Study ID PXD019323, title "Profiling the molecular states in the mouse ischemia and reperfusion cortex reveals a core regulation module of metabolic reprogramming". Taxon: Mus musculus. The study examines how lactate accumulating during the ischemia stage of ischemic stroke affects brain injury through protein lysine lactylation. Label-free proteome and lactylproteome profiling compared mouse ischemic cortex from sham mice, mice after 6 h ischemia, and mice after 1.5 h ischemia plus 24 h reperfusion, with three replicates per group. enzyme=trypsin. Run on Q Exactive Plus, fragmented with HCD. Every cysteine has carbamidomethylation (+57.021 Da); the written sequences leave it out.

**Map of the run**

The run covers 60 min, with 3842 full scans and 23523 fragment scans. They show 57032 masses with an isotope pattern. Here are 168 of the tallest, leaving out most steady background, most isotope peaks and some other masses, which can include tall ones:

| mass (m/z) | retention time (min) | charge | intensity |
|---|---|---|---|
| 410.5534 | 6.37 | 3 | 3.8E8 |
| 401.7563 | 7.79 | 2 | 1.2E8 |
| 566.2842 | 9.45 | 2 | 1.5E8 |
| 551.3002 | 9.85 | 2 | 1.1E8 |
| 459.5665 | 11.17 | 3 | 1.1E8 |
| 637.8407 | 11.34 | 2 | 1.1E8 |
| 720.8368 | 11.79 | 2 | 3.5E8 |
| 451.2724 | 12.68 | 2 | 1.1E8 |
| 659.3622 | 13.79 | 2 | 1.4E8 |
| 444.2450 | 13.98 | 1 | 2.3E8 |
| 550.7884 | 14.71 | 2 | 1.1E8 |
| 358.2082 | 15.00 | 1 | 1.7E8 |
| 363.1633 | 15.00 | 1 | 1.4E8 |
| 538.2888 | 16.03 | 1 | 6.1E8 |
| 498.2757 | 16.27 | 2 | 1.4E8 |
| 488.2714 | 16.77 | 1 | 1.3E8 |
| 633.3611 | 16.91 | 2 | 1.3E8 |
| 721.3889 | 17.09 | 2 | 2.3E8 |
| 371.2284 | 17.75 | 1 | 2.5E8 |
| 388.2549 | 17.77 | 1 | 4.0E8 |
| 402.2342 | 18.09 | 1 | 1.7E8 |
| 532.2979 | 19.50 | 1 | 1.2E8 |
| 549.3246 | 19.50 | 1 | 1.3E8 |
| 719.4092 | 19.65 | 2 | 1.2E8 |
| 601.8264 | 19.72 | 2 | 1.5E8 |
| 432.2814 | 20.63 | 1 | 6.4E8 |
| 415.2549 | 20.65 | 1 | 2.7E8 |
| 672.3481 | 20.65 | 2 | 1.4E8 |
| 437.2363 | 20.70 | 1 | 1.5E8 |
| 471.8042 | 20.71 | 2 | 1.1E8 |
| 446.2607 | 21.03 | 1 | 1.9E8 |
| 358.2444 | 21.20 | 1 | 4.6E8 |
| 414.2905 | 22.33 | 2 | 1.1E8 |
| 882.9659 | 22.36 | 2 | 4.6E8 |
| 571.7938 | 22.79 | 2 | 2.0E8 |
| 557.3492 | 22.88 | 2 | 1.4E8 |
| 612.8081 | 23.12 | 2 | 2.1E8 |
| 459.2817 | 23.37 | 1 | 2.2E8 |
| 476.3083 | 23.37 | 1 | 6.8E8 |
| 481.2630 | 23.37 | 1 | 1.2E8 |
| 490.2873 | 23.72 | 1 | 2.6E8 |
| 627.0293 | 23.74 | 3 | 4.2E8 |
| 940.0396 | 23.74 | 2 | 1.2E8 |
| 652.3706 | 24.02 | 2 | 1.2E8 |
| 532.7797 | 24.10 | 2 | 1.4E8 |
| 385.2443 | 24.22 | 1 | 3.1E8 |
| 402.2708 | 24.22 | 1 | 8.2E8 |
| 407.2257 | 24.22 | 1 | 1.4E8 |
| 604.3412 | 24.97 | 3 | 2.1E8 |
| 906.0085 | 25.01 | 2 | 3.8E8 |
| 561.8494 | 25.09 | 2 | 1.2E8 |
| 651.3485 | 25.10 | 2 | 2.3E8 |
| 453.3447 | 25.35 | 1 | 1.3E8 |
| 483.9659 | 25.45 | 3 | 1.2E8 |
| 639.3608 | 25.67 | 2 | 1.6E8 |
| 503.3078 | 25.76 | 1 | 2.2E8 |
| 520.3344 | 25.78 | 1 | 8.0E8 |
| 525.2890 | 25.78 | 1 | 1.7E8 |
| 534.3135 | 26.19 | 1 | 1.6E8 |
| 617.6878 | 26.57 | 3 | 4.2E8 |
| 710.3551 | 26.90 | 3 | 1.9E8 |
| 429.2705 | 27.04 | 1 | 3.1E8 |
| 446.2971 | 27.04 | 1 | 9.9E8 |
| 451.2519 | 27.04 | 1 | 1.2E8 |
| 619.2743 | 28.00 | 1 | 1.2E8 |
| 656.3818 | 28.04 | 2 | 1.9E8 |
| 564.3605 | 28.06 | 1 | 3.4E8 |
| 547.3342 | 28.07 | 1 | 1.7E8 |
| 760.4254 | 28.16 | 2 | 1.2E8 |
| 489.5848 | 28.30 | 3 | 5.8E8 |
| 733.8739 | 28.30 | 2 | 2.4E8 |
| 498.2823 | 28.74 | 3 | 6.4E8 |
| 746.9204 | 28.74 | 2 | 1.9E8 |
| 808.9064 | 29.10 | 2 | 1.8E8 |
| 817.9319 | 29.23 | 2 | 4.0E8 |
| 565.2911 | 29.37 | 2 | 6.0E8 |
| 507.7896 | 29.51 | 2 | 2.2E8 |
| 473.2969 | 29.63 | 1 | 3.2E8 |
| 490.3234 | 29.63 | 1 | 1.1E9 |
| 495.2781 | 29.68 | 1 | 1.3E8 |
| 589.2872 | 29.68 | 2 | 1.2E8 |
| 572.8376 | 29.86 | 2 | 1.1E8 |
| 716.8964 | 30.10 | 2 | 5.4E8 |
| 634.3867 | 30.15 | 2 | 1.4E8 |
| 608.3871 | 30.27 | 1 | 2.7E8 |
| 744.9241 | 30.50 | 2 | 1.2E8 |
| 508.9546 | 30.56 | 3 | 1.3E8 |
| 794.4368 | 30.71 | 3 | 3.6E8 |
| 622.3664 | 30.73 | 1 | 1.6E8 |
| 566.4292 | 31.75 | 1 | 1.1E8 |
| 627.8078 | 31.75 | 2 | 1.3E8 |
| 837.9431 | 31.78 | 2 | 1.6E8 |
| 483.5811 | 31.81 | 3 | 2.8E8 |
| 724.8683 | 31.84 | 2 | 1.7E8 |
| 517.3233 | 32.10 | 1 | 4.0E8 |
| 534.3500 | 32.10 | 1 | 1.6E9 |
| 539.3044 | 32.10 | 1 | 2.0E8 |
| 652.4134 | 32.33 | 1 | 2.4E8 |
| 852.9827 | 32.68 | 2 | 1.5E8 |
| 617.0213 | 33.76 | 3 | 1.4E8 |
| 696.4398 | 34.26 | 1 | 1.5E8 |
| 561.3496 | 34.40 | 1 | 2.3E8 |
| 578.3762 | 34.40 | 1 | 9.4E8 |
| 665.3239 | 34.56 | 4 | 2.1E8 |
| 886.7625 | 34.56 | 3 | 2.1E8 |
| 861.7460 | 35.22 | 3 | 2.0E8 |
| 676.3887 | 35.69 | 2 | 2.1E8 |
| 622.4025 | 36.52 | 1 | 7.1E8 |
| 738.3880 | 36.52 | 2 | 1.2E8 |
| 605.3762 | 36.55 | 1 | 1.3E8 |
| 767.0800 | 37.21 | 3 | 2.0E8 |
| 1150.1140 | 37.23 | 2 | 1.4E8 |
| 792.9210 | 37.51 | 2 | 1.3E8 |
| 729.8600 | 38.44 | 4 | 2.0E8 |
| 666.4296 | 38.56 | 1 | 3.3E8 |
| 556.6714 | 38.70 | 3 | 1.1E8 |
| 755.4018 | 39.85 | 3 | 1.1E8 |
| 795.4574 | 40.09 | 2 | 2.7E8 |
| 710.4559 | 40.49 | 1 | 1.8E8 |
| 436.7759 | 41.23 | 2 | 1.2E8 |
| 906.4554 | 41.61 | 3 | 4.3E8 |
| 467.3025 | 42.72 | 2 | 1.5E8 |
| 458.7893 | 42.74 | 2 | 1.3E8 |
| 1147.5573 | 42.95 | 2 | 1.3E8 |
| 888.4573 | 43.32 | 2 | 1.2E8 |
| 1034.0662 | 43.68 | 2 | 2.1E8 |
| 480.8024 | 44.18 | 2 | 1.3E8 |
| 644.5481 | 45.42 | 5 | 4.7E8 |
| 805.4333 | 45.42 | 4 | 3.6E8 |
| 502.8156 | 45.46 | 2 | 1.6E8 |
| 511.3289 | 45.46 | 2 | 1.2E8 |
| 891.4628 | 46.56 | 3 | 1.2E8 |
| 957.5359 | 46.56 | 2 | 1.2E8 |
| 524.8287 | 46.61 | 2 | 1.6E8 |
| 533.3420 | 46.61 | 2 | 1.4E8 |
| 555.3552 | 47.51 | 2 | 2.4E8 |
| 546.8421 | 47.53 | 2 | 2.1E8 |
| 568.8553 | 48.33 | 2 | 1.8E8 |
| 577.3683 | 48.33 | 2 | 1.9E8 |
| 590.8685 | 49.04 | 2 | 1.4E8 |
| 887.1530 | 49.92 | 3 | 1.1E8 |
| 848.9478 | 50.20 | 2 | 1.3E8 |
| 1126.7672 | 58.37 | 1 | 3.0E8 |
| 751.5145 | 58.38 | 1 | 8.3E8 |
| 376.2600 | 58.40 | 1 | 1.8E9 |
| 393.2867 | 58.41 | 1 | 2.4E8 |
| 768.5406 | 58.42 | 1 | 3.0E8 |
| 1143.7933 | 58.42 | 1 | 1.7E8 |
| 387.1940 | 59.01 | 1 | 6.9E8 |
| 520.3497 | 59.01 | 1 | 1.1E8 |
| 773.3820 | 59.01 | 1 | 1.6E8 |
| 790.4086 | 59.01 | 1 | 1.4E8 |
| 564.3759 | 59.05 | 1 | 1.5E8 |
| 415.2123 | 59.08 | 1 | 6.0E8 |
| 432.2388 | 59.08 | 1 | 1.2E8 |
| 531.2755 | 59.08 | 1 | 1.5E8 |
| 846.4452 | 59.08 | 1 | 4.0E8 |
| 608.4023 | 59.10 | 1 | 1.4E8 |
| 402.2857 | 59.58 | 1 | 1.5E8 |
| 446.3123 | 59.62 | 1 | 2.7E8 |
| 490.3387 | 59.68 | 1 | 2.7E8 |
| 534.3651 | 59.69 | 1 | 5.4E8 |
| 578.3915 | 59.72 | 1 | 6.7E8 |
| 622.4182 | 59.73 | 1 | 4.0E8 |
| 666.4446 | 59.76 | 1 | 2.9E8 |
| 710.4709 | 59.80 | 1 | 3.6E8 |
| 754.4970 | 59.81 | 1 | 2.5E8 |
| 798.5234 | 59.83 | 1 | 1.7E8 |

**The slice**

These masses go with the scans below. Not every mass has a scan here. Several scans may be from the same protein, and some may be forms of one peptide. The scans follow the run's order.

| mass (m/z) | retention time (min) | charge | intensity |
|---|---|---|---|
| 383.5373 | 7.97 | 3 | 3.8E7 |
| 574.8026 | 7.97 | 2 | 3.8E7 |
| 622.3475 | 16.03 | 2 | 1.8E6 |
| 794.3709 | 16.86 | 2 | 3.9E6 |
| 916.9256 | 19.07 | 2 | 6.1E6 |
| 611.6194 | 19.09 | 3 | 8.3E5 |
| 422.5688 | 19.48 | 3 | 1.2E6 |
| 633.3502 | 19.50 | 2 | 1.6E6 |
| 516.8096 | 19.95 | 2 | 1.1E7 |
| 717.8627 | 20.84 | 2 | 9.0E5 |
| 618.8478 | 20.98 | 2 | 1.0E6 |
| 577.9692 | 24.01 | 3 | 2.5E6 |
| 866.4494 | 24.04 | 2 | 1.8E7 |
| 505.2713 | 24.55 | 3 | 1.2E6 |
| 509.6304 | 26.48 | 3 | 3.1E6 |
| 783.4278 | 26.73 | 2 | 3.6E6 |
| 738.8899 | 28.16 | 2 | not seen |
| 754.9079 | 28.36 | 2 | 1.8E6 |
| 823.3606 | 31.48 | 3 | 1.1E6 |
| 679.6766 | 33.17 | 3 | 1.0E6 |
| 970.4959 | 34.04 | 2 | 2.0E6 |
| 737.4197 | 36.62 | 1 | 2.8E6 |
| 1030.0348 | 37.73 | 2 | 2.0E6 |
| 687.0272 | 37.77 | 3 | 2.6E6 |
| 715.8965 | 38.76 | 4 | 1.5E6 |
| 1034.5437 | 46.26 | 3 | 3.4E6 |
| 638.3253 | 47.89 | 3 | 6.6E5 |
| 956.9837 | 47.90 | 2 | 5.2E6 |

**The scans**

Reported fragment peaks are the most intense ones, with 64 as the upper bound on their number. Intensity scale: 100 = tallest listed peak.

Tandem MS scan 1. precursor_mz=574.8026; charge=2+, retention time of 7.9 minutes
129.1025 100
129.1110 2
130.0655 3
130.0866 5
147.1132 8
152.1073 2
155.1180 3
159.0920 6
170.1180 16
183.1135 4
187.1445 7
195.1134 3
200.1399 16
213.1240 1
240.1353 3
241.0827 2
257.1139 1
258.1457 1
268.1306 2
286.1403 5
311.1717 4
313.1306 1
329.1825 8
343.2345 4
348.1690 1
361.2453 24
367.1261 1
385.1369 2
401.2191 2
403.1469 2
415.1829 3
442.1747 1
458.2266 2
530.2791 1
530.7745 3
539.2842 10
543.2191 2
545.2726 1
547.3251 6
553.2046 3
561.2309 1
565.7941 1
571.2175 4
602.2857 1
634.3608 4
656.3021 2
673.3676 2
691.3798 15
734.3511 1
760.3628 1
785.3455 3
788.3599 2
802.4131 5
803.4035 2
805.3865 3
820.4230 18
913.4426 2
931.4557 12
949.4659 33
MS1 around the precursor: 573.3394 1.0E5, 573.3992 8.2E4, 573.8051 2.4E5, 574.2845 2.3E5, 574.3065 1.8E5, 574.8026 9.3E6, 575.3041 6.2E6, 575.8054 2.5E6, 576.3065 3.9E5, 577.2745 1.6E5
Interpretation: AKEEGSWK(+86.04)K (highly likely)
Source protein: Sodium/potassium-transporting ATPase subunit beta-1 (Atp1b1, P14094)
Annotated peaks: 129.1025 (y1-H2O+), 130.0866 (y1-NH3+), 147.1132 (y1+), 159.0920 (imm W), 183.1135 (b2-NH3+), 200.1399 (b2+), 240.1353 (KE-H2O internal), 258.1457 (KE internal), 311.1717 (b3-H2O+), 329.1825 (b3+), 343.2345 (y2-H2O+), 361.2453 (y2+), 401.2191 (WK(+86.04) internal), 403.1469 (EEGS internal), 458.2266 (b4+), 530.2791 (y8-H2O++), 530.7745 (y8-NH3++), 539.2842 (y8++), 545.2726 (GSWK(+86.04) internal), 547.3251 (y3+), 565.7941 (parent-H2O++), 602.2857 (b6+), 634.3608 (y4+), 673.3676 (y5-H2O+), 691.3798 (y5+), 760.3628 (a7+), 788.3599 (b7+), 802.4131 (y6-H2O+), 803.4035 (y6-NH3+), 820.4230 (y6+), 931.4557 (y7-H2O+), 949.4659 (y7+)

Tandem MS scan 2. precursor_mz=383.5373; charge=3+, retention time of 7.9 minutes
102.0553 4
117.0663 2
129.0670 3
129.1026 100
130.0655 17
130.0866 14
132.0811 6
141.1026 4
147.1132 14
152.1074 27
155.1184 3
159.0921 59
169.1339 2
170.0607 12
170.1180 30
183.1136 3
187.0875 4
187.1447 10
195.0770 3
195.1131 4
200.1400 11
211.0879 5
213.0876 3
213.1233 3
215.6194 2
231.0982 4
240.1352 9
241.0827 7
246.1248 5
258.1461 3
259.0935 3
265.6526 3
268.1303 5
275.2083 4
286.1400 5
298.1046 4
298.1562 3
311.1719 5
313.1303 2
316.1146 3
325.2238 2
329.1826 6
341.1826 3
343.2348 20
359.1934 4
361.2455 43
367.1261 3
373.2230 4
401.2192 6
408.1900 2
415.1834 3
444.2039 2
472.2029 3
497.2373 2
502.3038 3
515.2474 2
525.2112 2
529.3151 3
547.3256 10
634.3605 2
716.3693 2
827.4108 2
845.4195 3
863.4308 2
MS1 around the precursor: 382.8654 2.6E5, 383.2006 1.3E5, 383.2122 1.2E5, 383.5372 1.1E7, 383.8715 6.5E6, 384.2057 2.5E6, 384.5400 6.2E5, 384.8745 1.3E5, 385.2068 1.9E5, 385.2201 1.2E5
Same neutral mass as scan 1, at another charge and at about the same time. The peaks in common include that scan's b2+, b3+, y1+, y2+, y3+ and y4+.
Interpretation: AKEEGSWK(+86.04)K (highly likely)
Source protein: Sodium/potassium-transporting ATPase subunit beta-1 (Atp1b1, P14094)
Annotated peaks: 102.0553 (imm E), 129.1026 (y1-H2O+), 130.0866 (y1-NH3+), 147.1132 (y1+), 159.0921 (imm W), 183.1136 (b2-NH3+), 200.1400 (b2+), 265.6526 (y3-NH3++), 298.1046 (EEG-H2O internal), 311.1719 (b3-H2O+), 316.1146 (EEG internal), 329.1826 (b3+), 343.2348 (y2-H2O+), 361.2455 (y2+), 497.2373 (b5-H2O+), 515.2474 (b5+), 529.3151 (y3-H2O+), 547.3256 (y3+), 634.3605 (y4+)

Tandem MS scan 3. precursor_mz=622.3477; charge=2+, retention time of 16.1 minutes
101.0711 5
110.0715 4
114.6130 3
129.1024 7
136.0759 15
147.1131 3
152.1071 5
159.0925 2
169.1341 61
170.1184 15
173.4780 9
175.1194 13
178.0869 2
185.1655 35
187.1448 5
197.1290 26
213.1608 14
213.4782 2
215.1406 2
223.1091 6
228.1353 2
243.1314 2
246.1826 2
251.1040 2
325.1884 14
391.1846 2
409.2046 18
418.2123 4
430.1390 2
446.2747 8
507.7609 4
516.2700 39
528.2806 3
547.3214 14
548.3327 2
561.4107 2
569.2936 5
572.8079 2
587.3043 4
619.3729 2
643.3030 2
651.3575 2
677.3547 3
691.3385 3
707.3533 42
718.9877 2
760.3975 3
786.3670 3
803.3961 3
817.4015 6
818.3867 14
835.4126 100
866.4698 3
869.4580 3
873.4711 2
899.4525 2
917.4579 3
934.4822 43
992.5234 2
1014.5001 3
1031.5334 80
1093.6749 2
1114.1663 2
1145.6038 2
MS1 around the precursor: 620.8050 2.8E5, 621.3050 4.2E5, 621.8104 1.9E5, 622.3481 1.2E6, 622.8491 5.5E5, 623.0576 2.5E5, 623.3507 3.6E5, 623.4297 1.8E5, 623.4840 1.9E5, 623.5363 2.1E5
Interpretation: VLPVQCTGK(+86.04)R (highly likely)
Source protein: Sodium/potassium-transporting ATPase subunit beta-1 (Atp1b1, P14094)
Annotated peaks: 101.0711 (imm Q), 169.1341 (PV-CO internal), 175.1194 (y1+), 185.1655 (a2+), 197.1290 (PV internal), 213.1608 (b2+), 228.1353 (VQ internal), 325.1884 (PVQ internal), 409.2046 (y6-H2O++), 418.2123 (y6++), 446.2747 (y3+), 507.7609 (y8-NH3++), 516.2700 (y8++), 547.3214 (y4+), 572.8079 (y9++), 707.3533 (y5+), 817.4015 (y6-H2O+), 818.3867 (y6-NH3+), 835.4126 (y6+), 917.4579 (y7-NH3+), 934.4822 (y7+), 1014.5001 (y8-NH3+), 1031.5334 (y8+)

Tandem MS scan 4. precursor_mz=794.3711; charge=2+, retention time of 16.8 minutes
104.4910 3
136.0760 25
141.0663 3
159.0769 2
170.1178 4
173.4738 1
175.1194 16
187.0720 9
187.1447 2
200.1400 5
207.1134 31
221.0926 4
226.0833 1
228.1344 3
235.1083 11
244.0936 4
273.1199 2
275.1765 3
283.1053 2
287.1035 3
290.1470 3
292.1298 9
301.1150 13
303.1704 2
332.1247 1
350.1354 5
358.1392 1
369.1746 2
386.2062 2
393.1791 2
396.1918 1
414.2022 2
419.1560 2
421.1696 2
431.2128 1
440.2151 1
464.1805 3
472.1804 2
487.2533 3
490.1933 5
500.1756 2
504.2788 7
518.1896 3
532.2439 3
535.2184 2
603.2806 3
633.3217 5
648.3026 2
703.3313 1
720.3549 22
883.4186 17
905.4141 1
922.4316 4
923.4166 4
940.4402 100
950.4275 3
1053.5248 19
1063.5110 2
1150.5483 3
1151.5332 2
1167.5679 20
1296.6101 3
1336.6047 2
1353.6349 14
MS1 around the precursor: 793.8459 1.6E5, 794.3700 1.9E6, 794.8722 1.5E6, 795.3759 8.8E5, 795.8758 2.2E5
Interpretation: AYGENIGYSEK(+86.04)DR (highly likely)
Source protein: Sodium/potassium-transporting ATPase subunit beta-1 (Atp1b1, P14094)
Annotated peaks: 136.0760 (imm Y), 159.0769 (GE-CO internal), 175.1194 (y1+), 187.0720 (GE internal), 200.1400 (NI-CO internal), 207.1134 (a2+), 221.0926 (YG internal), 226.0833 (EN-H2O internal), 228.1344 (NI internal), 235.1083 (b2+), 244.0936 (EN internal), 273.1199 (y2-NH3+), 283.1053 (GEN-H2O internal), 290.1470 (y2+), 292.1298 (b3+), 301.1150 (GEN internal), 332.1247 (YGE-H2O internal), 350.1354 (YGE internal), 393.1791 (a4+), 414.2022 (GENI internal), 421.1696 (b4+), 431.2128 (SEK(+86.04) internal), 464.1805 (YGEN internal), 487.2533 (y3-NH3+), 504.2788 (y3+), 518.1896 (b5-NH3+), 535.2184 (b5+), 633.3217 (y4+), 648.3026 (b6+), 703.3313 (y5-NH3+), 720.3549 (y5+), 883.4186 (y6+), 922.4316 (y7-H2O+), 923.4166 (y7-NH3+), 940.4402 (y7+), 1053.5248 (y8+), 1150.5483 (y9-NH3+), 1167.5679 (y9+), 1296.6101 (y10+), 1336.6047 (y11-NH3+), 1353.6349 (y11+)

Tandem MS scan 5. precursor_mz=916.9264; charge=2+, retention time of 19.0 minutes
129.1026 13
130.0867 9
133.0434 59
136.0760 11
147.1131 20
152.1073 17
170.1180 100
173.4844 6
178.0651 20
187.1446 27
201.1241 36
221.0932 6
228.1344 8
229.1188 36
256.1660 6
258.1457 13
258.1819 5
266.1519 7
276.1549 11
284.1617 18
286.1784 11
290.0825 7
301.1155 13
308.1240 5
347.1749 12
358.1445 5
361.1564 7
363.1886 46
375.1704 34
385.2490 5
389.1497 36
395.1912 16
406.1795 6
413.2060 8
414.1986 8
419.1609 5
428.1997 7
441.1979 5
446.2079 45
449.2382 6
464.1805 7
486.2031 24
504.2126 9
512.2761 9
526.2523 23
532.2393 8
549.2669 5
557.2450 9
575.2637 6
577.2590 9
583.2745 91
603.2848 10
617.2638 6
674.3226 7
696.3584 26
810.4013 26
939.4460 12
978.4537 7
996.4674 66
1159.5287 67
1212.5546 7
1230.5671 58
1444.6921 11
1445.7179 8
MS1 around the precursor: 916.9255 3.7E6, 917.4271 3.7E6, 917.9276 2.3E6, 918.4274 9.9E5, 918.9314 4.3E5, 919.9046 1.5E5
Interpretation: VECK(+86.04)AYGENIGYSEK (highly likely)
Source protein: Sodium/potassium-transporting ATPase subunit beta-1 (Atp1b1, P14094)
Annotated peaks: 129.1026 (y1-H2O+), 130.0867 (y1-NH3+), 133.0434 (imm C(cam)), 136.0760 (imm Y), 147.1131 (y1+), 201.1241 (a2+), 221.0932 (YG internal), 228.1344 (NI internal), 229.1188 (b2+), 258.1457 (y2-H2O+), 258.1819 (K(+86.04)A-CO internal), 276.1549 (y2+), 286.1784 (K(+86.04)A internal), 290.0825 (EC internal), 301.1155 (GEN internal), 308.1240 (GYS internal), 347.1749 (CK(+86.04)-CO internal), 361.1564 (a3+), 363.1886 (y3+), 375.1704 (CK(+86.04) internal), 389.1497 (b3+), 414.1986 (GENI internal), 446.2079 (CK(+86.04)A internal), 449.2382 (K(+86.04)AY internal), 464.1805 (YGEN internal), 486.2031 (ECK(+86.04)-H2O internal), 504.2126 (ECK(+86.04) internal), 526.2523 (y4+), 583.2745 (y5+), 603.2848 (b4+), 674.3226 (b5+), 696.3584 (y6+), 810.4013 (y7+), 939.4460 (y8+), 978.4537 (y9-H2O+), 996.4674 (y9+), 1159.5287 (y10+), 1212.5546 (y11-H2O+), 1230.5671 (y11+), 1444.6921 (y12+)

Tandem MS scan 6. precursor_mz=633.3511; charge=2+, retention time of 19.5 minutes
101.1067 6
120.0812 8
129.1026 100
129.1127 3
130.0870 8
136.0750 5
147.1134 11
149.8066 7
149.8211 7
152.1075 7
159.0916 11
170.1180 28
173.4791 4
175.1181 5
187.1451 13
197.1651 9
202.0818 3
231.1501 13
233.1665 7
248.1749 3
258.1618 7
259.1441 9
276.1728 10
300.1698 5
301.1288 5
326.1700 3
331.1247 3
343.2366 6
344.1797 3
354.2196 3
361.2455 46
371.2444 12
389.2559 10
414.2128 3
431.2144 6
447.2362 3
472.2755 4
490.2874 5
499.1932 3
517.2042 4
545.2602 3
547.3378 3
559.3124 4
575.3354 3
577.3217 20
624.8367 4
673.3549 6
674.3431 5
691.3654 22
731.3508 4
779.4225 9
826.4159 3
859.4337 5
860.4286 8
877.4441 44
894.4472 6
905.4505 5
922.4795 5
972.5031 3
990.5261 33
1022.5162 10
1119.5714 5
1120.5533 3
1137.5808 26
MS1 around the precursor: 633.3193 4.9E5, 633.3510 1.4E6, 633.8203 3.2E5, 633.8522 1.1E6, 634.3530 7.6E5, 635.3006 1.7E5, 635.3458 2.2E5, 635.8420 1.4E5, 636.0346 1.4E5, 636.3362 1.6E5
Interpretation: KFIWNSEK(+86.04)K (highly likely)
Source protein: Sodium/potassium-transporting ATPase subunit beta-1 (Atp1b1, P14094)
Annotated peaks: 101.1067 (a1+), 120.0812 (imm F), 129.1026 (y1-H2O+), 130.0870 (y1-NH3+), 147.1134 (y1+), 159.0916 (imm W), 202.0818 (NS internal), 248.1749 (a2+), 258.1618 (b2-H2O+), 259.1441 (b2-NH3+), 276.1728 (b2+), 300.1698 (IW internal), 301.1288 (WN internal), 326.1700 (EK(+86.04)-H2O internal), 331.1247 (NSE internal), 343.2366 (y2-H2O+), 344.1797 (EK(+86.04) internal), 361.2455 (y2+), 371.2444 (b3-H2O+), 389.2559 (b3+), 414.2128 (IWN internal), 431.2144 (SEK(+86.04) internal), 472.2755 (y3-H2O+), 490.2874 (y3+), 517.2042 (WNSE internal), 545.2602 (NSEK(+86.04) internal), 547.3378 (a4+), 559.3124 (y4-H2O+), 575.3354 (b4+), 577.3217 (y4+), 624.8367 (parent-NH3++), 673.3549 (y5-H2O+), 674.3431 (y5-NH3+), 691.3654 (y5+), 859.4337 (y6-H2O+), 860.4286 (y6-NH3+), 877.4441 (y6+), 905.4505 (b7+), 990.5261 (y7+), 1119.5714 (b8+)

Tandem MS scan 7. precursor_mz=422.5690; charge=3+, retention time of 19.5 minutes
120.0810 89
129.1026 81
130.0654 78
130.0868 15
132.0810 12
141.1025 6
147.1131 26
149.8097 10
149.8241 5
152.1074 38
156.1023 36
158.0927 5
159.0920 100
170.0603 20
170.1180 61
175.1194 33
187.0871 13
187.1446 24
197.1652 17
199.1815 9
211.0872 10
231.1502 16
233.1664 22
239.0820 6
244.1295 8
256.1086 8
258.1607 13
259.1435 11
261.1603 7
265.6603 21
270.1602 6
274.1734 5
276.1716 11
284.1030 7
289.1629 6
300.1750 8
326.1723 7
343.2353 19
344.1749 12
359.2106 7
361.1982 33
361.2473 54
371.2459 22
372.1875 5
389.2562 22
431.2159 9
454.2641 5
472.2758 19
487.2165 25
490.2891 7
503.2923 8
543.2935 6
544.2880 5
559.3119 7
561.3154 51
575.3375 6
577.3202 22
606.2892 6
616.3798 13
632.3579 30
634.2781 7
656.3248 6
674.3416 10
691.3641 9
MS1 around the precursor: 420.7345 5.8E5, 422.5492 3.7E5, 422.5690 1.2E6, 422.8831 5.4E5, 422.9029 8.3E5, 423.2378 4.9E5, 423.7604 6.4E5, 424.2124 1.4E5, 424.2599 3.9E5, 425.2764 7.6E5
The same neutral mass as scan 6, in a different charge state and at about the same time. Shared peaks include that scan's b2+, b3+, b4+, y1+, y2+, y3+, y4+ and y5+.
Interpretation: KFIWNSEK(+86.04)K (highly likely)
Source protein: Sodium/potassium-transporting ATPase subunit beta-1 (Atp1b1, P14094)
Annotated peaks: 120.0810 (imm F), 129.1026 (y1-H2O+), 130.0868 (y1-NH3+), 147.1131 (y1+), 159.0920 (imm W), 258.1607 (b2-H2O+), 259.1435 (b2-NH3+), 276.1716 (b2+), 289.1629 (y4++), 343.2353 (y2-H2O+), 361.2473 (y2+), 371.2459 (b3-H2O+), 389.2562 (b3+), 431.2159 (SEK(+86.04) internal), 472.2758 (y3-H2O+), 490.2891 (y3+), 559.3119 (y4-H2O+), 575.3375 (b4+), 577.3202 (y4+), 674.3416 (y5-NH3+), 691.3641 (y5+)

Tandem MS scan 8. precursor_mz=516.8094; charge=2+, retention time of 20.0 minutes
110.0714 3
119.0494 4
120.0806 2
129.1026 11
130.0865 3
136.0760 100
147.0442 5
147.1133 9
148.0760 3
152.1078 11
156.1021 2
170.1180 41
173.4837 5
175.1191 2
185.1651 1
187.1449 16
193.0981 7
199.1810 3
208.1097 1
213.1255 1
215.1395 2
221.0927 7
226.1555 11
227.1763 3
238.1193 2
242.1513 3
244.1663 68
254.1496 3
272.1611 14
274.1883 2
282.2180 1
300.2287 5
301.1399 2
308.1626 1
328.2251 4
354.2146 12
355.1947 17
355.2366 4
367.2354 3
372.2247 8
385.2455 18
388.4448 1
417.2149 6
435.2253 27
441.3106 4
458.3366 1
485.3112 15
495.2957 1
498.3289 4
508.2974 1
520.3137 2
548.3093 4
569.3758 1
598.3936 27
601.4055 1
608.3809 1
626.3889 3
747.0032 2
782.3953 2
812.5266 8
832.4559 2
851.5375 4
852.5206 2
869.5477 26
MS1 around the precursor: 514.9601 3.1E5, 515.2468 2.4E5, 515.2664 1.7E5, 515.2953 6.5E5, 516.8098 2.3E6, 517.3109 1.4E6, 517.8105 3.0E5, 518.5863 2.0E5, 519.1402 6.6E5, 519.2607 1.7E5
Interpretation: YGK(+86.04)LLQPK (highly likely)
Source protein: Sodium/potassium-transporting ATPase subunit beta-1 (Atp1b1, P14094)
Annotated peaks: 129.1026 (y1-H2O+), 130.0865 (y1-NH3+), 136.0760 (imm Y), 147.1133 (y1+), 193.0981 (a2+), 199.1810 (LL-CO internal), 221.0927 (b2+), 226.1555 (y2-H2O+), 227.1763 (LL internal), 242.1513 (LQ internal), 244.1663 (y2+), 272.1611 (GK(+86.04) internal), 300.2287 (K(+86.04)L-CO internal), 328.2251 (K(+86.04)L internal), 354.2146 (y3-H2O+), 355.1947 (y3-NH3+), 355.2366 (LLQ internal), 372.2247 (y3+), 385.2455 (GK(+86.04)L internal), 417.2149 (b3-H2O+), 435.2253 (b3+), 441.3106 (K(+86.04)LL internal), 485.3112 (y4+), 498.3289 (GK(+86.04)LL internal), 508.2974 (parent-NH3++), 520.3137 (a4+), 548.3093 (b4+), 598.3936 (y5+), 812.5266 (y6+), 852.5206 (y7-NH3+), 869.5477 (y7+)

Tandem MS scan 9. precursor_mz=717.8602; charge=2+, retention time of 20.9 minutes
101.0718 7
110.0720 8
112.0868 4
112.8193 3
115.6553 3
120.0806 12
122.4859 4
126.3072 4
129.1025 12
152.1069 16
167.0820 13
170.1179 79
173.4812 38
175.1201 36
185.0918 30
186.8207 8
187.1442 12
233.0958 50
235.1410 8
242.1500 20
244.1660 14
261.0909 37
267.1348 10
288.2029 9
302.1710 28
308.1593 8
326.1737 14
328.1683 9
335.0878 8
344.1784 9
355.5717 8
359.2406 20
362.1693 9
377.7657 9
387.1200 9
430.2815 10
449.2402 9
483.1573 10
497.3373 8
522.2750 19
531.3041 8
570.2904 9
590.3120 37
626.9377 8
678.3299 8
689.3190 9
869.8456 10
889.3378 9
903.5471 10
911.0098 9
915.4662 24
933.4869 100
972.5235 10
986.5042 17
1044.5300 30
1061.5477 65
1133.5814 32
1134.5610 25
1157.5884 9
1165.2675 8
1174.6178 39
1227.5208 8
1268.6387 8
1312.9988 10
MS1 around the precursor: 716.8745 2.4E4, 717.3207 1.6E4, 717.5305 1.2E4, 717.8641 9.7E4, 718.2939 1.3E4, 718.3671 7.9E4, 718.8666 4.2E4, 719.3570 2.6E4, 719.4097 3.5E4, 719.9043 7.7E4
Interpretation: EMIQK(+86.04)ECAAIR (highly likely)
Source protein: AP-1 complex subunit gamma-1 (Ap1g1, P22892)
Annotated peaks: 101.0718 (imm Q), 112.0868 (imm R-NH3), 175.1201 (y1+), 233.0958 (a2+), 242.1500 (IQ internal), 261.0909 (b2+), 288.2029 (y2+), 359.2406 (y3+), 430.2815 (y4+), 522.2750 (y8-H2O++), 590.3120 (y5+), 915.4662 (y7-H2O+), 933.4869 (y7+), 1044.5300 (y8-NH3+), 1061.5477 (y8+), 1157.5884 (y9-NH3+), 1174.6178 (y9+)

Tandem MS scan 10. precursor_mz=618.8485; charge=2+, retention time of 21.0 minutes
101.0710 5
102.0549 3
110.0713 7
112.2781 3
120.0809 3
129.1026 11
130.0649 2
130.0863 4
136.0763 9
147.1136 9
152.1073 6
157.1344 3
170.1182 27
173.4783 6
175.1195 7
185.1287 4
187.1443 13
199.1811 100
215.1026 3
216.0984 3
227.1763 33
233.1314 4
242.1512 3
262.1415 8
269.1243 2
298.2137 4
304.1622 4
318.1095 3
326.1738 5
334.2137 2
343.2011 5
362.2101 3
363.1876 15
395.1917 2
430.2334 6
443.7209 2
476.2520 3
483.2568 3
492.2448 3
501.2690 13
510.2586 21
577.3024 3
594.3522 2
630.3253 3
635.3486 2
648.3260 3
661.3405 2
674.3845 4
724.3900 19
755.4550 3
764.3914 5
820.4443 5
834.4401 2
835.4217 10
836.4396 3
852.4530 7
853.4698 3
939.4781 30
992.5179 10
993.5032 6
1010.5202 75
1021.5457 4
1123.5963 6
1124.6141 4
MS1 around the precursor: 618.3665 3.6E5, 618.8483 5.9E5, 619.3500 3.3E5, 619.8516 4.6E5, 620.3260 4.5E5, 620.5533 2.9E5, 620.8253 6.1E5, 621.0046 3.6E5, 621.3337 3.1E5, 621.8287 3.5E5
Interpretation: LIASQK(+86.04)FTDK (highly likely)
Source protein: AP-1 complex subunit gamma-1 (Ap1g1, P22892)
Annotated peaks: 101.0710 (imm Q), 120.0809 (imm F), 129.1026 (y1-H2O+), 130.0863 (y1-NH3+), 147.1136 (y1+), 157.1344 (IA-CO internal), 185.1287 (IA internal), 199.1811 (a2+), 216.0984 (SQ internal), 227.1763 (b2+), 262.1415 (y2+), 298.2137 (b3+), 334.2137 (K(+86.04)F-CO internal), 343.2011 (QK(+86.04) internal), 362.2101 (K(+86.04)F internal), 363.1876 (y3+), 430.2334 (SQK(+86.04) internal), 492.2448 (y4-H2O+), 501.2690 (ASQK(+86.04) internal), 510.2586 (y4+), 577.3024 (SQK(+86.04)F internal), 724.3900 (y5+), 834.4401 (y6-H2O+), 835.4217 (y6-NH3+), 852.4530 (y6+), 939.4781 (y7+), 992.5179 (y8-H2O+), 1010.5202 (y8+), 1123.5963 (y9+)

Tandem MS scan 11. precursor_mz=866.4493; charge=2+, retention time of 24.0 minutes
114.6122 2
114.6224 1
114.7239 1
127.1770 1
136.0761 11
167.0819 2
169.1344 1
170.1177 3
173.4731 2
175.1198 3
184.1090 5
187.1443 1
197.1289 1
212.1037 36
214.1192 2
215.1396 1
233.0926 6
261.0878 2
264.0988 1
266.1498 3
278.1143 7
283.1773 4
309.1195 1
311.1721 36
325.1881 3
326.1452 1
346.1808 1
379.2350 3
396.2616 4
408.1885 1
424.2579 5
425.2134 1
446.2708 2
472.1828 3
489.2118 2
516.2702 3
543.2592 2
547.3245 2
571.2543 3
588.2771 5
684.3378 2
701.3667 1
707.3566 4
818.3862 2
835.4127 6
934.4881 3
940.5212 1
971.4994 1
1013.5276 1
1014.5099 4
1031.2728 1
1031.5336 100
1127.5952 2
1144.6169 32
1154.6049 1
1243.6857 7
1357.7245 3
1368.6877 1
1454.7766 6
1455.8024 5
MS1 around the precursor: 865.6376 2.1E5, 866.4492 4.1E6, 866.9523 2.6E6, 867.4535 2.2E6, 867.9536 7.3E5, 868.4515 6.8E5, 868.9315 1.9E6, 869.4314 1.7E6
Relative to scan 3, this peptide measures about 488.20 Da heavier. Shared peaks include scan 3's y1+, y3+, y4+, y5+, y6+, y7+, y8+ and y8++. Shifted by that mass: that scan's b2+ to 701.3667 (b6+ here).
Interpretation: YNPNVLPVQCTGK(+86.04)R (highly likely)
Source protein: Sodium/potassium-transporting ATPase subunit beta-1 (Atp1b1, P14094)
Annotated peaks: 136.0761 (imm Y), 169.1344 (PV-CO internal), 175.1198 (y1+), 184.1090 (NP-CO internal), 197.1289 (PV internal), 212.1037 (NP internal), 214.1192 (NV internal), 261.0878 (b2-NH3+), 278.1143 (b2+), 311.1721 (PNV internal), 325.1881 (PVQ internal), 326.1452 (NPN internal), 424.2579 (PNVL internal), 425.2134 (NPNV internal), 446.2708 (y3+), 472.1828 (b4-NH3+), 489.2118 (b4+), 516.2702 (y8++), 547.3245 (y4+), 571.2543 (b5-NH3+), 588.2771 (b5+), 684.3378 (b6-NH3+), 701.3667 (b6+), 707.3566 (y5+), 818.3862 (y6-NH3+), 835.4127 (y6+), 934.4881 (y7+), 1013.5276 (y8-H2O+), 1014.5099 (y8-NH3+), 1031.5336 (y8+), 1127.5952 (y9-NH3+), 1144.6169 (y9+), 1243.6857 (y10+), 1357.7245 (y11+), 1454.7766 (y12+)

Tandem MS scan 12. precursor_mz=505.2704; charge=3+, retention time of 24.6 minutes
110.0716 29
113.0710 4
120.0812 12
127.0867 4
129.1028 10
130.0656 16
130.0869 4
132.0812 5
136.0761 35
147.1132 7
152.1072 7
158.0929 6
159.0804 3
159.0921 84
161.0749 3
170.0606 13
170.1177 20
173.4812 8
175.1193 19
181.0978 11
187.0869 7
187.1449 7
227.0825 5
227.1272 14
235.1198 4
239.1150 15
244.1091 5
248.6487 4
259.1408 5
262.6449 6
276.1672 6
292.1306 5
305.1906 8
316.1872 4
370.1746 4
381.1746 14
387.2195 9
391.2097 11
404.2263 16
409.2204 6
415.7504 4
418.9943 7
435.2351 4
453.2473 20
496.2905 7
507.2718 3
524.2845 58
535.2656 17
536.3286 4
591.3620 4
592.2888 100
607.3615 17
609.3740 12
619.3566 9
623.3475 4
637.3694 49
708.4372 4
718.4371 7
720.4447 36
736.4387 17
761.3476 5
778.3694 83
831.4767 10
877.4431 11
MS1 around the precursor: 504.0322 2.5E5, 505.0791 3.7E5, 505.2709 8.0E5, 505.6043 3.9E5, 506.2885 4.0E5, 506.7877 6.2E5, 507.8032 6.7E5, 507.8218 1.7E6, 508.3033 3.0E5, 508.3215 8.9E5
Interpretation: HTK(+86.04)AIVWGMQTR (highly likely)
Source protein: ATP-citrate synthase (Acly, Q91V92)
Annotated peaks: 110.0716 (imm H), 158.0929 (y1-NH3+), 159.0921 (imm W), 175.1193 (y1+), 227.1272 (b3++), 239.1150 (b2+), 244.1091 (WG internal), 259.1408 (y2-NH3+), 262.6449 (b4++), 276.1672 (y2+), 316.1872 (TK(+86.04) internal), 381.1746 (y6-NH3++), 404.2263 (y3+), 435.2351 (b3-H2O+), 453.2473 (b3+), 496.2905 (a4+), 524.2845 (b4+), 535.2656 (y4+), 592.2888 (y5+), 609.3740 (a5+), 619.3566 (b5-H2O+), 637.3694 (b5+), 736.4387 (b6+), 761.3476 (y6-NH3+), 778.3694 (y6+), 877.4431 (y7+)

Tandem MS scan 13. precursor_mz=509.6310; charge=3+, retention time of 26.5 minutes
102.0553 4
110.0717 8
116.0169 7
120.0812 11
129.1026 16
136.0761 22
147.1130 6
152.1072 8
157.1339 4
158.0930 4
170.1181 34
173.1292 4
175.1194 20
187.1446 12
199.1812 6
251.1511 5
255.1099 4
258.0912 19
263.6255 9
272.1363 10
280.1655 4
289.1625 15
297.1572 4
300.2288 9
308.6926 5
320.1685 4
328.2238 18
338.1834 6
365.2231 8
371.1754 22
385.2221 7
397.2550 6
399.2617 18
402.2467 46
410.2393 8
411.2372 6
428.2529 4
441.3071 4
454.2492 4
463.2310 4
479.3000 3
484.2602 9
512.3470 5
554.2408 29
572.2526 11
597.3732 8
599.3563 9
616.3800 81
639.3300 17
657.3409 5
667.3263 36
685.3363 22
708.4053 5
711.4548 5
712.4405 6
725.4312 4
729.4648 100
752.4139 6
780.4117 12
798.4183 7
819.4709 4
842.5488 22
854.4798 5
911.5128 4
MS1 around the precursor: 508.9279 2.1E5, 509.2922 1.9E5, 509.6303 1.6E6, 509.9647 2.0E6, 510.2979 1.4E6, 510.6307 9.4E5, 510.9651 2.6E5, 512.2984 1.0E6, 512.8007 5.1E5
Interpretation: EGKPCIIIK(+86.04)LNR (highly likely)
Source protein: Sodium/potassium-transporting ATPase subunit beta-1 (Atp1b1, P14094)
Annotated peaks: 102.0553 (a1+), 158.0930 (y1-NH3+), 175.1194 (y1+), 258.0912 (PC internal), 272.1363 (y2-NH3+), 289.1625 (y2+), 297.1572 (b3-H2O+), 300.2288 (IK(+86.04)-CO internal), 308.6926 (y4++), 328.2238 (IK(+86.04) internal), 371.1754 (PCI internal), 385.2221 (y3-NH3+), 402.2467 (y3+), 441.3071 (IIK(+86.04) internal), 484.2602 (PCII internal), 554.2408 (b5-H2O+), 572.2526 (b5+), 599.3563 (y4-NH3+), 616.3800 (y4+), 657.3409 (a6+), 667.3263 (b6-H2O+), 685.3363 (b6+), 712.4405 (y5-NH3+), 729.4648 (y5+), 780.4117 (b7-H2O+), 798.4183 (b7+), 842.5488 (y6+), 911.5128 (b8+)

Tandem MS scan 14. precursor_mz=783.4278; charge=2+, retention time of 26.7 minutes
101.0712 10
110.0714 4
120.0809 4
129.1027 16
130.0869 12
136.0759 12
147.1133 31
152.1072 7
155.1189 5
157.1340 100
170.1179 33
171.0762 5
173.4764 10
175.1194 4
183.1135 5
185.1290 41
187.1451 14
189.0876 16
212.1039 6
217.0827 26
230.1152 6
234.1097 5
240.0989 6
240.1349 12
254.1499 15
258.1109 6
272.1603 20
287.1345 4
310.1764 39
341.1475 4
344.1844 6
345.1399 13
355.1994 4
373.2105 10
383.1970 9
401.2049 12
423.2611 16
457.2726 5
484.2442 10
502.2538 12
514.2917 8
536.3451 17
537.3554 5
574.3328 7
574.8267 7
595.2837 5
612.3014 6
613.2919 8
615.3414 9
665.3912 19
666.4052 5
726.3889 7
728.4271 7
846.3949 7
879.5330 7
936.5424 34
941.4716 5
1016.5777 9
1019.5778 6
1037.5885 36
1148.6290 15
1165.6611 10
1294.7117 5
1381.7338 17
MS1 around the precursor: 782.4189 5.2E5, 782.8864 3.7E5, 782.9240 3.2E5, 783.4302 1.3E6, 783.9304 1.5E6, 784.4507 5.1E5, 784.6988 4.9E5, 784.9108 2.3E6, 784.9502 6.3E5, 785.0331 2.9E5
Interpretation: AISEQTGK(+86.04)ELLYK (highly likely)
Source protein: ATP-citrate synthase (Acly, Q91V92)
Annotated peaks: 101.0712 (imm Q), 129.1027 (y1-H2O+), 130.0869 (y1-NH3+), 136.0759 (imm Y), 147.1133 (y1+), 157.1340 (a2+), 185.1290 (b2+), 189.0876 (SE-CO internal), 212.1039 (QT-H2O internal), 217.0827 (SE internal), 230.1152 (QT internal), 240.0989 (EQ-H2O internal), 254.1499 (b3-H2O+), 258.1109 (EQ internal), 272.1603 (b3+), 287.1345 (QTG internal), 310.1764 (y2+), 344.1844 (K(+86.04)E internal), 345.1399 (SEQ internal), 373.2105 (a4+), 383.1970 (b4-H2O+), 401.2049 (b4+), 423.2611 (y3+), 502.2538 (TGK(+86.04)E internal), 514.2917 (GK(+86.04)EL internal), 536.3451 (y4+), 574.3328 (y9-H2O++), 612.3014 (b6-H2O+), 613.2919 (b6-NH3+), 665.3912 (y5+), 879.5330 (y6+), 936.5424 (y7+), 1019.5778 (y8-H2O+), 1037.5885 (y8+), 1148.6290 (y9-NH3+), 1165.6611 (y9+), 1294.7117 (y10+), 1381.7338 (y11+)

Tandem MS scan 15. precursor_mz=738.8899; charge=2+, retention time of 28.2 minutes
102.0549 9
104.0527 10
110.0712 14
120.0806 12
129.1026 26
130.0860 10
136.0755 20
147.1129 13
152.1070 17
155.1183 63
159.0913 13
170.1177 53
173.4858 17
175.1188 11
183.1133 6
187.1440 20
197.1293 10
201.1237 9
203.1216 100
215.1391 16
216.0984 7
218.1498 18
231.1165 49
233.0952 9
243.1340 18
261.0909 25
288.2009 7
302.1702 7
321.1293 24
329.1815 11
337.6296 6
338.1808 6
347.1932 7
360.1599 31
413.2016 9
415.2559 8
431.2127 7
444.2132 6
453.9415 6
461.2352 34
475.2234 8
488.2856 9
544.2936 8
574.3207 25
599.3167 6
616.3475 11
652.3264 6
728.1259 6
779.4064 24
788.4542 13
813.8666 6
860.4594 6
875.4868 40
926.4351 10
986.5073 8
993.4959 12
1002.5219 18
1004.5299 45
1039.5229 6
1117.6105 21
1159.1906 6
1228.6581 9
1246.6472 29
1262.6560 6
Interpretation: VMELESK(+86.04)LNEAK (highly likely)
Source protein: Platelet-activating factor acetylhydrolase IB subunit beta (Pafah1b1, P63005)
Annotated peaks: 102.0549 (imm E), 104.0527 (imm M), 129.1026 (y1-H2O+), 130.0860 (y1-NH3+), 147.1129 (y1+), 201.1237 (y2-NH3+), 203.1216 (a2+), 215.1391 (EL-CO internal), 218.1498 (y2+), 231.1165 (b2+), 233.0952 (ME-CO internal), 243.1340 (EL internal), 261.0909 (ME internal), 302.1702 (SK(+86.04) internal), 329.1815 (y3-H2O+), 347.1932 (y3+), 360.1599 (b3+), 413.2016 (ESK(+86.04)-H2O internal), 415.2559 (SK(+86.04)L internal), 431.2127 (ESK(+86.04) internal), 444.2132 (y4-NH3+), 461.2352 (y4+), 574.3207 (y5+), 788.4542 (y6+), 875.4868 (y7+), 986.5073 (y8-H2O+), 1004.5299 (y8+), 1117.6105 (y9+), 1246.6472 (y10+)

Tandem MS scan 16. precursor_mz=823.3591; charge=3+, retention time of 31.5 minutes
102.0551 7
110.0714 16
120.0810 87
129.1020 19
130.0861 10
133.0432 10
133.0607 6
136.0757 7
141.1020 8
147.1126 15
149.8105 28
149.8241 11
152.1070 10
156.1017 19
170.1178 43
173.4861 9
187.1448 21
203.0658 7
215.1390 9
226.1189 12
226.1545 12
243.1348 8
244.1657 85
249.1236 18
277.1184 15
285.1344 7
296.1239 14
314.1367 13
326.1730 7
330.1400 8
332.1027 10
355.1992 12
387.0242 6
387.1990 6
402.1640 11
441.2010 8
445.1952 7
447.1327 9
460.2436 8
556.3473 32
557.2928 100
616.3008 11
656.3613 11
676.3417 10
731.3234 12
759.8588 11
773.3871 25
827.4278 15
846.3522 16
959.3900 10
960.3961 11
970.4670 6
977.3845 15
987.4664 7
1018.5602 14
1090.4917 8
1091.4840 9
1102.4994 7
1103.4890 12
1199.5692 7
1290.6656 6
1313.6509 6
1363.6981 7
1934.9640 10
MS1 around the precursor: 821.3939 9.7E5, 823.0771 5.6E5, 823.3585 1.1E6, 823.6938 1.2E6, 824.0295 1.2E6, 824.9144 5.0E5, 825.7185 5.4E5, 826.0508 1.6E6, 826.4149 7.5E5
Interpretation: DSAQK(+86.04)DDMIFEDCGNVPSEPK (highly likely)
Source protein: Sodium/potassium-transporting ATPase subunit beta-1 (Atp1b1, P14094)
Annotated peaks: 102.0551 (imm E), 120.0810 (imm F), 129.1020 (y1-H2O+), 130.0861 (y1-NH3+), 133.0432 (imm C(cam)), 147.1126 (y1+), 203.0658 (b2+), 226.1545 (y2-H2O+), 244.1657 (y2+), 249.1236 (FE-CO internal), 277.1184 (FE internal), 296.1239 (PSE-H2O internal), 314.1367 (PSE internal), 332.1027 (CGN internal), 355.1992 (y3-H2O+), 402.1640 (b4+), 445.1952 (K(+86.04)DD internal), 447.1327 (DCGN internal), 460.2436 (y4+), 557.2928 (y5+), 616.3008 (b5+), 656.3613 (y6+), 731.3234 (b6+), 827.4278 (y8+), 846.3522 (b7+), 959.3900 (b8-H2O+), 960.3961 (b8-H2O+ isotope), 977.3845 (b8+), 987.4664 (y9+), 1090.4917 (b9+), 1102.4994 (y10+)

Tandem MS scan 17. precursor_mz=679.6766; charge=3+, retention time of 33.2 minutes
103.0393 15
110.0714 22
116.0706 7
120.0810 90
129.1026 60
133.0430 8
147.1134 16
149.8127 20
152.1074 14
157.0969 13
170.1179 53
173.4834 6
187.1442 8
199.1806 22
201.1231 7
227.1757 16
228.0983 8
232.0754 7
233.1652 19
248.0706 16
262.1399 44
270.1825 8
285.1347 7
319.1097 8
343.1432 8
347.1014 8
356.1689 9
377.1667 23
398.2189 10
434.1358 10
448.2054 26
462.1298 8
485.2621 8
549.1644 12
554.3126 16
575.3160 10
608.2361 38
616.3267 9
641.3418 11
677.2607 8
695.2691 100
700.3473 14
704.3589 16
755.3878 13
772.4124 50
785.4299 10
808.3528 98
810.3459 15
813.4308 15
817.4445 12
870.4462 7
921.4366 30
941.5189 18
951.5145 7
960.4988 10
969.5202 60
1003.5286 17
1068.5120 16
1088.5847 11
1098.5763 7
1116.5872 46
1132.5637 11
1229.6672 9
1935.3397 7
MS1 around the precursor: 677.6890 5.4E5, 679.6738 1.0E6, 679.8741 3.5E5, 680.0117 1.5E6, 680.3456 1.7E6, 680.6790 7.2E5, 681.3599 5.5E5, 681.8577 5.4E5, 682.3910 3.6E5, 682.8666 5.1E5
Interpretation: GVLFHSGGK(+86.04)FILSCADDK (highly likely)
Source protein: Platelet-activating factor acetylhydrolase IB subunit beta (Pafah1b1, P63005)
Annotated peaks: 110.0714 (imm H), 120.0810 (imm F), 129.1026 (a2+), 133.0430 (imm C(cam)), 147.1134 (y1+), 157.0969 (b2+), 199.1806 (IL-CO internal), 201.1231 (LS internal), 227.1757 (IL internal), 232.0754 (CA internal), 248.0706 (SC internal), 262.1399 (y2+), 270.1825 (b3+), 285.1347 (FH internal), 319.1097 (SCA internal), 347.1014 (CAD internal), 377.1667 (y3+), 398.2189 (LFH internal), 434.1358 (SCAD internal), 448.2054 (y4+), 462.1298 (CADD internal), 485.2621 (b9++), 554.3126 (b5+), 608.2361 (y5+), 641.3418 (b6+), 677.2607 (y6-H2O+), 695.2691 (y6+), 755.3878 (b8+), 808.3528 (y7+), 921.4366 (y8+), 941.5189 (a9+), 951.5145 (b9-H2O+), 969.5202 (b9+), 1068.5120 (y9+), 1088.5847 (a10+), 1098.5763 (b10-H2O+), 1116.5872 (b10+), 1229.6672 (b11+)

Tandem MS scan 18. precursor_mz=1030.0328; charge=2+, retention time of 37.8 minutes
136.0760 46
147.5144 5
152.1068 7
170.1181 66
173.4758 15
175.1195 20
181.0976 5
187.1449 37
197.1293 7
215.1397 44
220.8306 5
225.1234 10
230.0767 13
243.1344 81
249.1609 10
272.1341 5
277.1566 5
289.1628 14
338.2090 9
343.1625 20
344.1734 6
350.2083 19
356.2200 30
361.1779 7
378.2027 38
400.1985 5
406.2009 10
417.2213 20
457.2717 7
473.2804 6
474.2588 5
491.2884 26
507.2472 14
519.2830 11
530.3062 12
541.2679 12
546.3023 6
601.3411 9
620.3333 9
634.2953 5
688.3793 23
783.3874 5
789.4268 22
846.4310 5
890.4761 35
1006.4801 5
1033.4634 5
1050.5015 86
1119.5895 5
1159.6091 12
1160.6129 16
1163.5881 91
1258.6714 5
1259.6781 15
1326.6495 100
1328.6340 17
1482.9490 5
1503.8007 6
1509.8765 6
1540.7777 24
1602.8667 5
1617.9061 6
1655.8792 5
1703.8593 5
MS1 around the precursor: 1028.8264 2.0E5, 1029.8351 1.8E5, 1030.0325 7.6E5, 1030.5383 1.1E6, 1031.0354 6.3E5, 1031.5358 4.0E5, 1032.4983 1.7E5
Interpretation: ELLYK(+86.04)YICTTSAIQNR (highly likely)
Source protein: ATP-citrate synthase (Acly, Q91V92)
Annotated peaks: 136.0760 (imm Y), 175.1195 (y1+), 215.1397 (a2+), 225.1234 (b2-H2O+), 243.1344 (b2+), 249.1609 (LY-CO internal), 272.1341 (y2-NH3+), 277.1566 (LY internal), 289.1628 (y2+), 338.2090 (b3-H2O+), 350.2083 (YK(+86.04)-CO internal), 356.2200 (b3+), 378.2027 (YK(+86.04) internal), 400.1985 (y3-NH3+), 417.2213 (y3+), 491.2884 (a4+), 519.2830 (b4+), 530.3062 (y4+), 541.2679 (YK(+86.04)Y internal), 601.3411 (y5+), 688.3793 (y6+), 789.4268 (y7+), 890.4761 (y8+), 1050.5015 (y9+), 1163.5881 (y10+), 1326.6495 (y11+), 1540.7777 (y12+), 1703.8593 (y13+)

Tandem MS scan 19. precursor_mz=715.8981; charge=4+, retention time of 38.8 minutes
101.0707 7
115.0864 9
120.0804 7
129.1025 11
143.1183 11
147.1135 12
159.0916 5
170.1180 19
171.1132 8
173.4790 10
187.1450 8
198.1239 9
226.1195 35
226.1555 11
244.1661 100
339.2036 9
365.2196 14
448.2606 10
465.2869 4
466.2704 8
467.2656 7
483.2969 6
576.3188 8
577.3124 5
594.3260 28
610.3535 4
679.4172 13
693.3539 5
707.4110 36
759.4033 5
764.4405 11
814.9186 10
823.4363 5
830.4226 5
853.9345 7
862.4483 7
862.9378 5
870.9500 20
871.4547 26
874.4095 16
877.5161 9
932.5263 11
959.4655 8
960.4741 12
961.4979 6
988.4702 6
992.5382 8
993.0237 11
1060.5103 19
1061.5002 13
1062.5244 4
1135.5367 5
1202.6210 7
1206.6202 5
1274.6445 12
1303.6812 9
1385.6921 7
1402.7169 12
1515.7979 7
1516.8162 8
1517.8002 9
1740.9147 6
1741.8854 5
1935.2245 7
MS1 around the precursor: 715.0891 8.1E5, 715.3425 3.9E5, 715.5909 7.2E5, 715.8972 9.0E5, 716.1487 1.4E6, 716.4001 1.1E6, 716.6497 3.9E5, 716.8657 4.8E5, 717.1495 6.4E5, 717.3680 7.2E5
Interpretation: VAPPGLTQIPQIQK(+86.04)TEISFRPNDPK (about even)
Source protein: Sodium/potassium-transporting ATPase subunit beta-1 (Atp1b1, P14094), if the peptide is right
Annotated peaks: 101.0707 (imm Q), 120.0804 (imm F), 129.1025 (y1-H2O+), 143.1183 (a2+), 147.1135 (y1+), 171.1132 (b2+), 226.1555 (y2-H2O+), 244.1661 (y2+), 339.2036 (QIP internal), 365.2196 (b4+), 466.2704 (PPGLT internal), 467.2656 (QIPQ internal), 594.3260 (PPGLTQ internal), 610.3535 (PGLTQI internal), 759.4033 (y12++), 764.4405 (b8+), 814.9186 (y13-NH3++), 823.4363 (y13++), 871.4547 (y14-NH3++), 877.5161 (b9+), 992.5382 (y16++), 1202.6210 (y10+), 1517.8002 (y12+)

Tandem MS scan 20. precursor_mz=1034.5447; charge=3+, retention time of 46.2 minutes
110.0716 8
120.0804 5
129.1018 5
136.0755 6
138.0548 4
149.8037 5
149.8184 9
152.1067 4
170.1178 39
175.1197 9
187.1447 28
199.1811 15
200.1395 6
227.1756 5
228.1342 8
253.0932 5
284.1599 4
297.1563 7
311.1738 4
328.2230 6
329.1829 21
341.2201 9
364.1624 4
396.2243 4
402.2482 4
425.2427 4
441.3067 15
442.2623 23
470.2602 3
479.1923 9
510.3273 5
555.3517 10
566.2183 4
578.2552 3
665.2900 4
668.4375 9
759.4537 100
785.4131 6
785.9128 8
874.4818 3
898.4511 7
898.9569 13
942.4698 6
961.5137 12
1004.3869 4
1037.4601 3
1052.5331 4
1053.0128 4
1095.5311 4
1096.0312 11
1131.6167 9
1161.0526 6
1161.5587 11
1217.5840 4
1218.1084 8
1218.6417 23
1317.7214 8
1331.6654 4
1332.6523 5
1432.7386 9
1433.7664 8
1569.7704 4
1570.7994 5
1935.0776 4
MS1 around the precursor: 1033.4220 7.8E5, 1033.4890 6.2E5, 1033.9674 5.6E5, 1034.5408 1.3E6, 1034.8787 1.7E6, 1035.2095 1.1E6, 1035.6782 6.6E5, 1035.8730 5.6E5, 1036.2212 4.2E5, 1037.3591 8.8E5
Interpretation: ILK(+86.04)NLIMSGYSPEHDVSGISDPFLQVR (highly likely)
Source protein: AP-1 complex subunit gamma-1 (Ap1g1, P22892)
Annotated peaks: 110.0716 (imm H), 120.0804 (imm F), 136.0755 (imm Y), 175.1197 (y1+), 199.1811 (a2+), 200.1395 (NL-CO internal), 227.1756 (b2+), 228.1342 (NL internal), 253.0932 (HD internal), 328.2230 (LK(+86.04) internal), 329.1829 (K(+86.04)N internal), 341.2201 (NLI internal), 364.1624 (PEH internal), 402.2482 (y3+), 441.3067 (b3+), 479.1923 (PEHD internal), 555.3517 (b4+), 578.2552 (PEHDV internal), 665.2900 (PEHDVS internal), 668.4375 (b5+), 759.4537 (y6+), 785.4131 (y14++), 785.9128 (y14++ isotope), 874.4818 (y7+), 898.4511 (y16++), 898.9569 (y16++ isotope), 961.5137 (y8+), 1095.5311 (y20++), 1131.6167 (y10+), 1161.0526 (y21++), 1161.5587 (y21++ isotope), 1217.5840 (y22++), 1218.6417 (y11+), 1317.7214 (y12+), 1432.7386 (y13+)

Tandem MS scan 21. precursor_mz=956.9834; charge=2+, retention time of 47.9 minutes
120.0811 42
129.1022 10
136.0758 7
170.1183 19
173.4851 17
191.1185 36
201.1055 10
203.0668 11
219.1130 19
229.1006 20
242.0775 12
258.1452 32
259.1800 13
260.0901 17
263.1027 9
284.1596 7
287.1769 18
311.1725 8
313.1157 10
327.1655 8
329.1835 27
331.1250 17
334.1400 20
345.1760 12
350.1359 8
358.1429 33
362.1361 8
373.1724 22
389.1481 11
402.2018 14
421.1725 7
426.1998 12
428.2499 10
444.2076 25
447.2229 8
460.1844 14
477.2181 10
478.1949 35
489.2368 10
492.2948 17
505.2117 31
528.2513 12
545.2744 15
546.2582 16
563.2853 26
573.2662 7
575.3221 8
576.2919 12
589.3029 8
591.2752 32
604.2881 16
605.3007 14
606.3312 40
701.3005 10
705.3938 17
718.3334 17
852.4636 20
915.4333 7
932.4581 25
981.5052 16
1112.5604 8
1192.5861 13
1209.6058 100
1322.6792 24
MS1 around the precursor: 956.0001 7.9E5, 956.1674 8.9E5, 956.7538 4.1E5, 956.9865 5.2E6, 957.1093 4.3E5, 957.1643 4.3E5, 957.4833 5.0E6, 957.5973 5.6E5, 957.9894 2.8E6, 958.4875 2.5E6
Interpretation: AFDSGIIPMEFVNK(+86.04)MK (highly likely)
Source protein: ATP-citrate synthase (Acly, Q91V92)
Annotated peaks: 120.0811 (imm F), 129.1022 (y1-H2O+), 191.1185 (a2+), 201.1055 (b2-H2O+), 203.0668 (DS internal), 219.1130 (b2+), 229.1006 (PM internal), 242.0775 (DSG-H2O internal), 258.1452 (SGI internal), 260.0901 (DSG internal), 263.1027 (FD internal), 329.1835 (NK(+86.04) internal), 334.1400 (b3+), 350.1359 (FDS internal), 358.1429 (PME internal), 373.1724 (DSGI internal), 421.1725 (b4+), 428.2499 (VNK(+86.04) internal), 460.1844 (b5-H2O+), 478.1949 (b5+), 492.2948 (y3+), 505.2117 (PMEF internal), 563.2853 (a6+), 573.2662 (b6-H2O+), 575.3221 (FVNK(+86.04) internal), 589.3029 (y4-NH3+), 591.2752 (b6+), 605.3007 (y9++), 606.3312 (y4+), 705.3938 (y5+), 852.4636 (y6+), 932.4581 (b9+), 981.5052 (y7+), 1112.5604 (y8+), 1192.5861 (y9-NH3+), 1209.6058 (y9+), 1322.6792 (y10+)

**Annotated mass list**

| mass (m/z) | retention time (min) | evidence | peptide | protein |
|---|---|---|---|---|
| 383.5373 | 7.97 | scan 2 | AKEEGSWK(+86.04)K | Atp1b1 |
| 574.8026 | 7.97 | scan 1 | AKEEGSWK(+86.04)K | Atp1b1 |
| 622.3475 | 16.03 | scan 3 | VLPVQCTGK(+86.04)R | Atp1b1 |
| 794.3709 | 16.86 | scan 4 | AYGENIGYSEK(+86.04)DR | Atp1b1 |
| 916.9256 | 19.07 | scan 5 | VECK(+86.04)AYGENIGYSEK | Atp1b1 |
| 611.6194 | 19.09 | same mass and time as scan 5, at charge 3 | VECK(+86.04)AYGENIGYSEK | Atp1b1 |
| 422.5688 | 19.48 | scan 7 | KFIWNSEK(+86.04)K | Atp1b1 |
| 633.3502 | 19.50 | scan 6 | KFIWNSEK(+86.04)K | Atp1b1 |
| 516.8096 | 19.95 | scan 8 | YGK(+86.04)LLQPK | Atp1b1 |
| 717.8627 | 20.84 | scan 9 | EMIQK(+86.04)ECAAIR | Ap1g1 |
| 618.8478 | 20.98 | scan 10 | LIASQK(+86.04)FTDK | Ap1g1 |
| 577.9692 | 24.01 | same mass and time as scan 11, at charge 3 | YNPNVLPVQCTGK(+86.04)R | Atp1b1 |
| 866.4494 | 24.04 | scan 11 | YNPNVLPVQCTGK(+86.04)R | Atp1b1 |
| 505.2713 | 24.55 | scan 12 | HTK(+86.04)AIVWGMQTR | Acly |
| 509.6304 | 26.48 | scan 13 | EGKPCIIIK(+86.04)LNR | Atp1b1 |
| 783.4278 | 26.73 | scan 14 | AISEQTGK(+86.04)ELLYK | Acly |
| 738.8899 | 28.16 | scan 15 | VMELESK(+86.04)LNEAK | Pafah1b1 |
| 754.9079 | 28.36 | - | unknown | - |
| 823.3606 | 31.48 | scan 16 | DSAQK(+86.04)DDMIFEDCGNVPSEPK | Atp1b1 |
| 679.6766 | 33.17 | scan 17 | GVLFHSGGK(+86.04)FILSCADDK | Pafah1b1 |
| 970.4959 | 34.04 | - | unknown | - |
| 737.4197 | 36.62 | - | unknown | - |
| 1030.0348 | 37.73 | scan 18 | ELLYK(+86.04)YICTTSAIQNR | Acly |
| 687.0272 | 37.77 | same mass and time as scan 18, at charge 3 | ELLYK(+86.04)YICTTSAIQNR | Acly |
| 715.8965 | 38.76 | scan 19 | VAPPGLTQIPQIQK(+86.04)TEISFRPNDPK (only a guess) | Atp1b1, if the peptide is right |
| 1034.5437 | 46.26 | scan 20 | ILK(+86.04)NLIMSGYSPEHDVSGISDPFLQVR | Ap1g1 |
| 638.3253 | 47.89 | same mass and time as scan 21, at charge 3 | AFDSGIIPMEFVNK(+86.04)MK | Acly |
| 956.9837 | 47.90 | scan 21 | AFDSGIIPMEFVNK(+86.04)MK | Acly |

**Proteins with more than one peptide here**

- Scans 1, 2, 3, 4, 5, 6, 7, 8, 11, 13 and 16: 9 peptides of Sodium/potassium-transporting ATPase subunit beta-1 (Atp1b1, P14094). These scans cover residues 6-22, 114-134, 171-182, 205-218, 247-254 and 275-291 of its 304 residues. Scan 19 may belong here too.
- Scans 9, 10 and 20: 3 peptides of AP-1 complex subunit gamma-1 (Ap1g1, P22892). These scans cover residues 25-35, 73-82 and 222-248 of its 822 residues.
- Scans 12, 14, 18 and 21: 4 peptides of ATP-citrate synthase (Acly, Q91V92). These scans cover residues 5-28, 486-497 and 939-954 of its 1091 residues.
- Scans 15 and 17: 2 peptides of Platelet-activating factor acetylhydrolase IB subunit beta (Pafah1b1, P63005). These scans cover residues 65-76 and 343-360 of its 410 residues.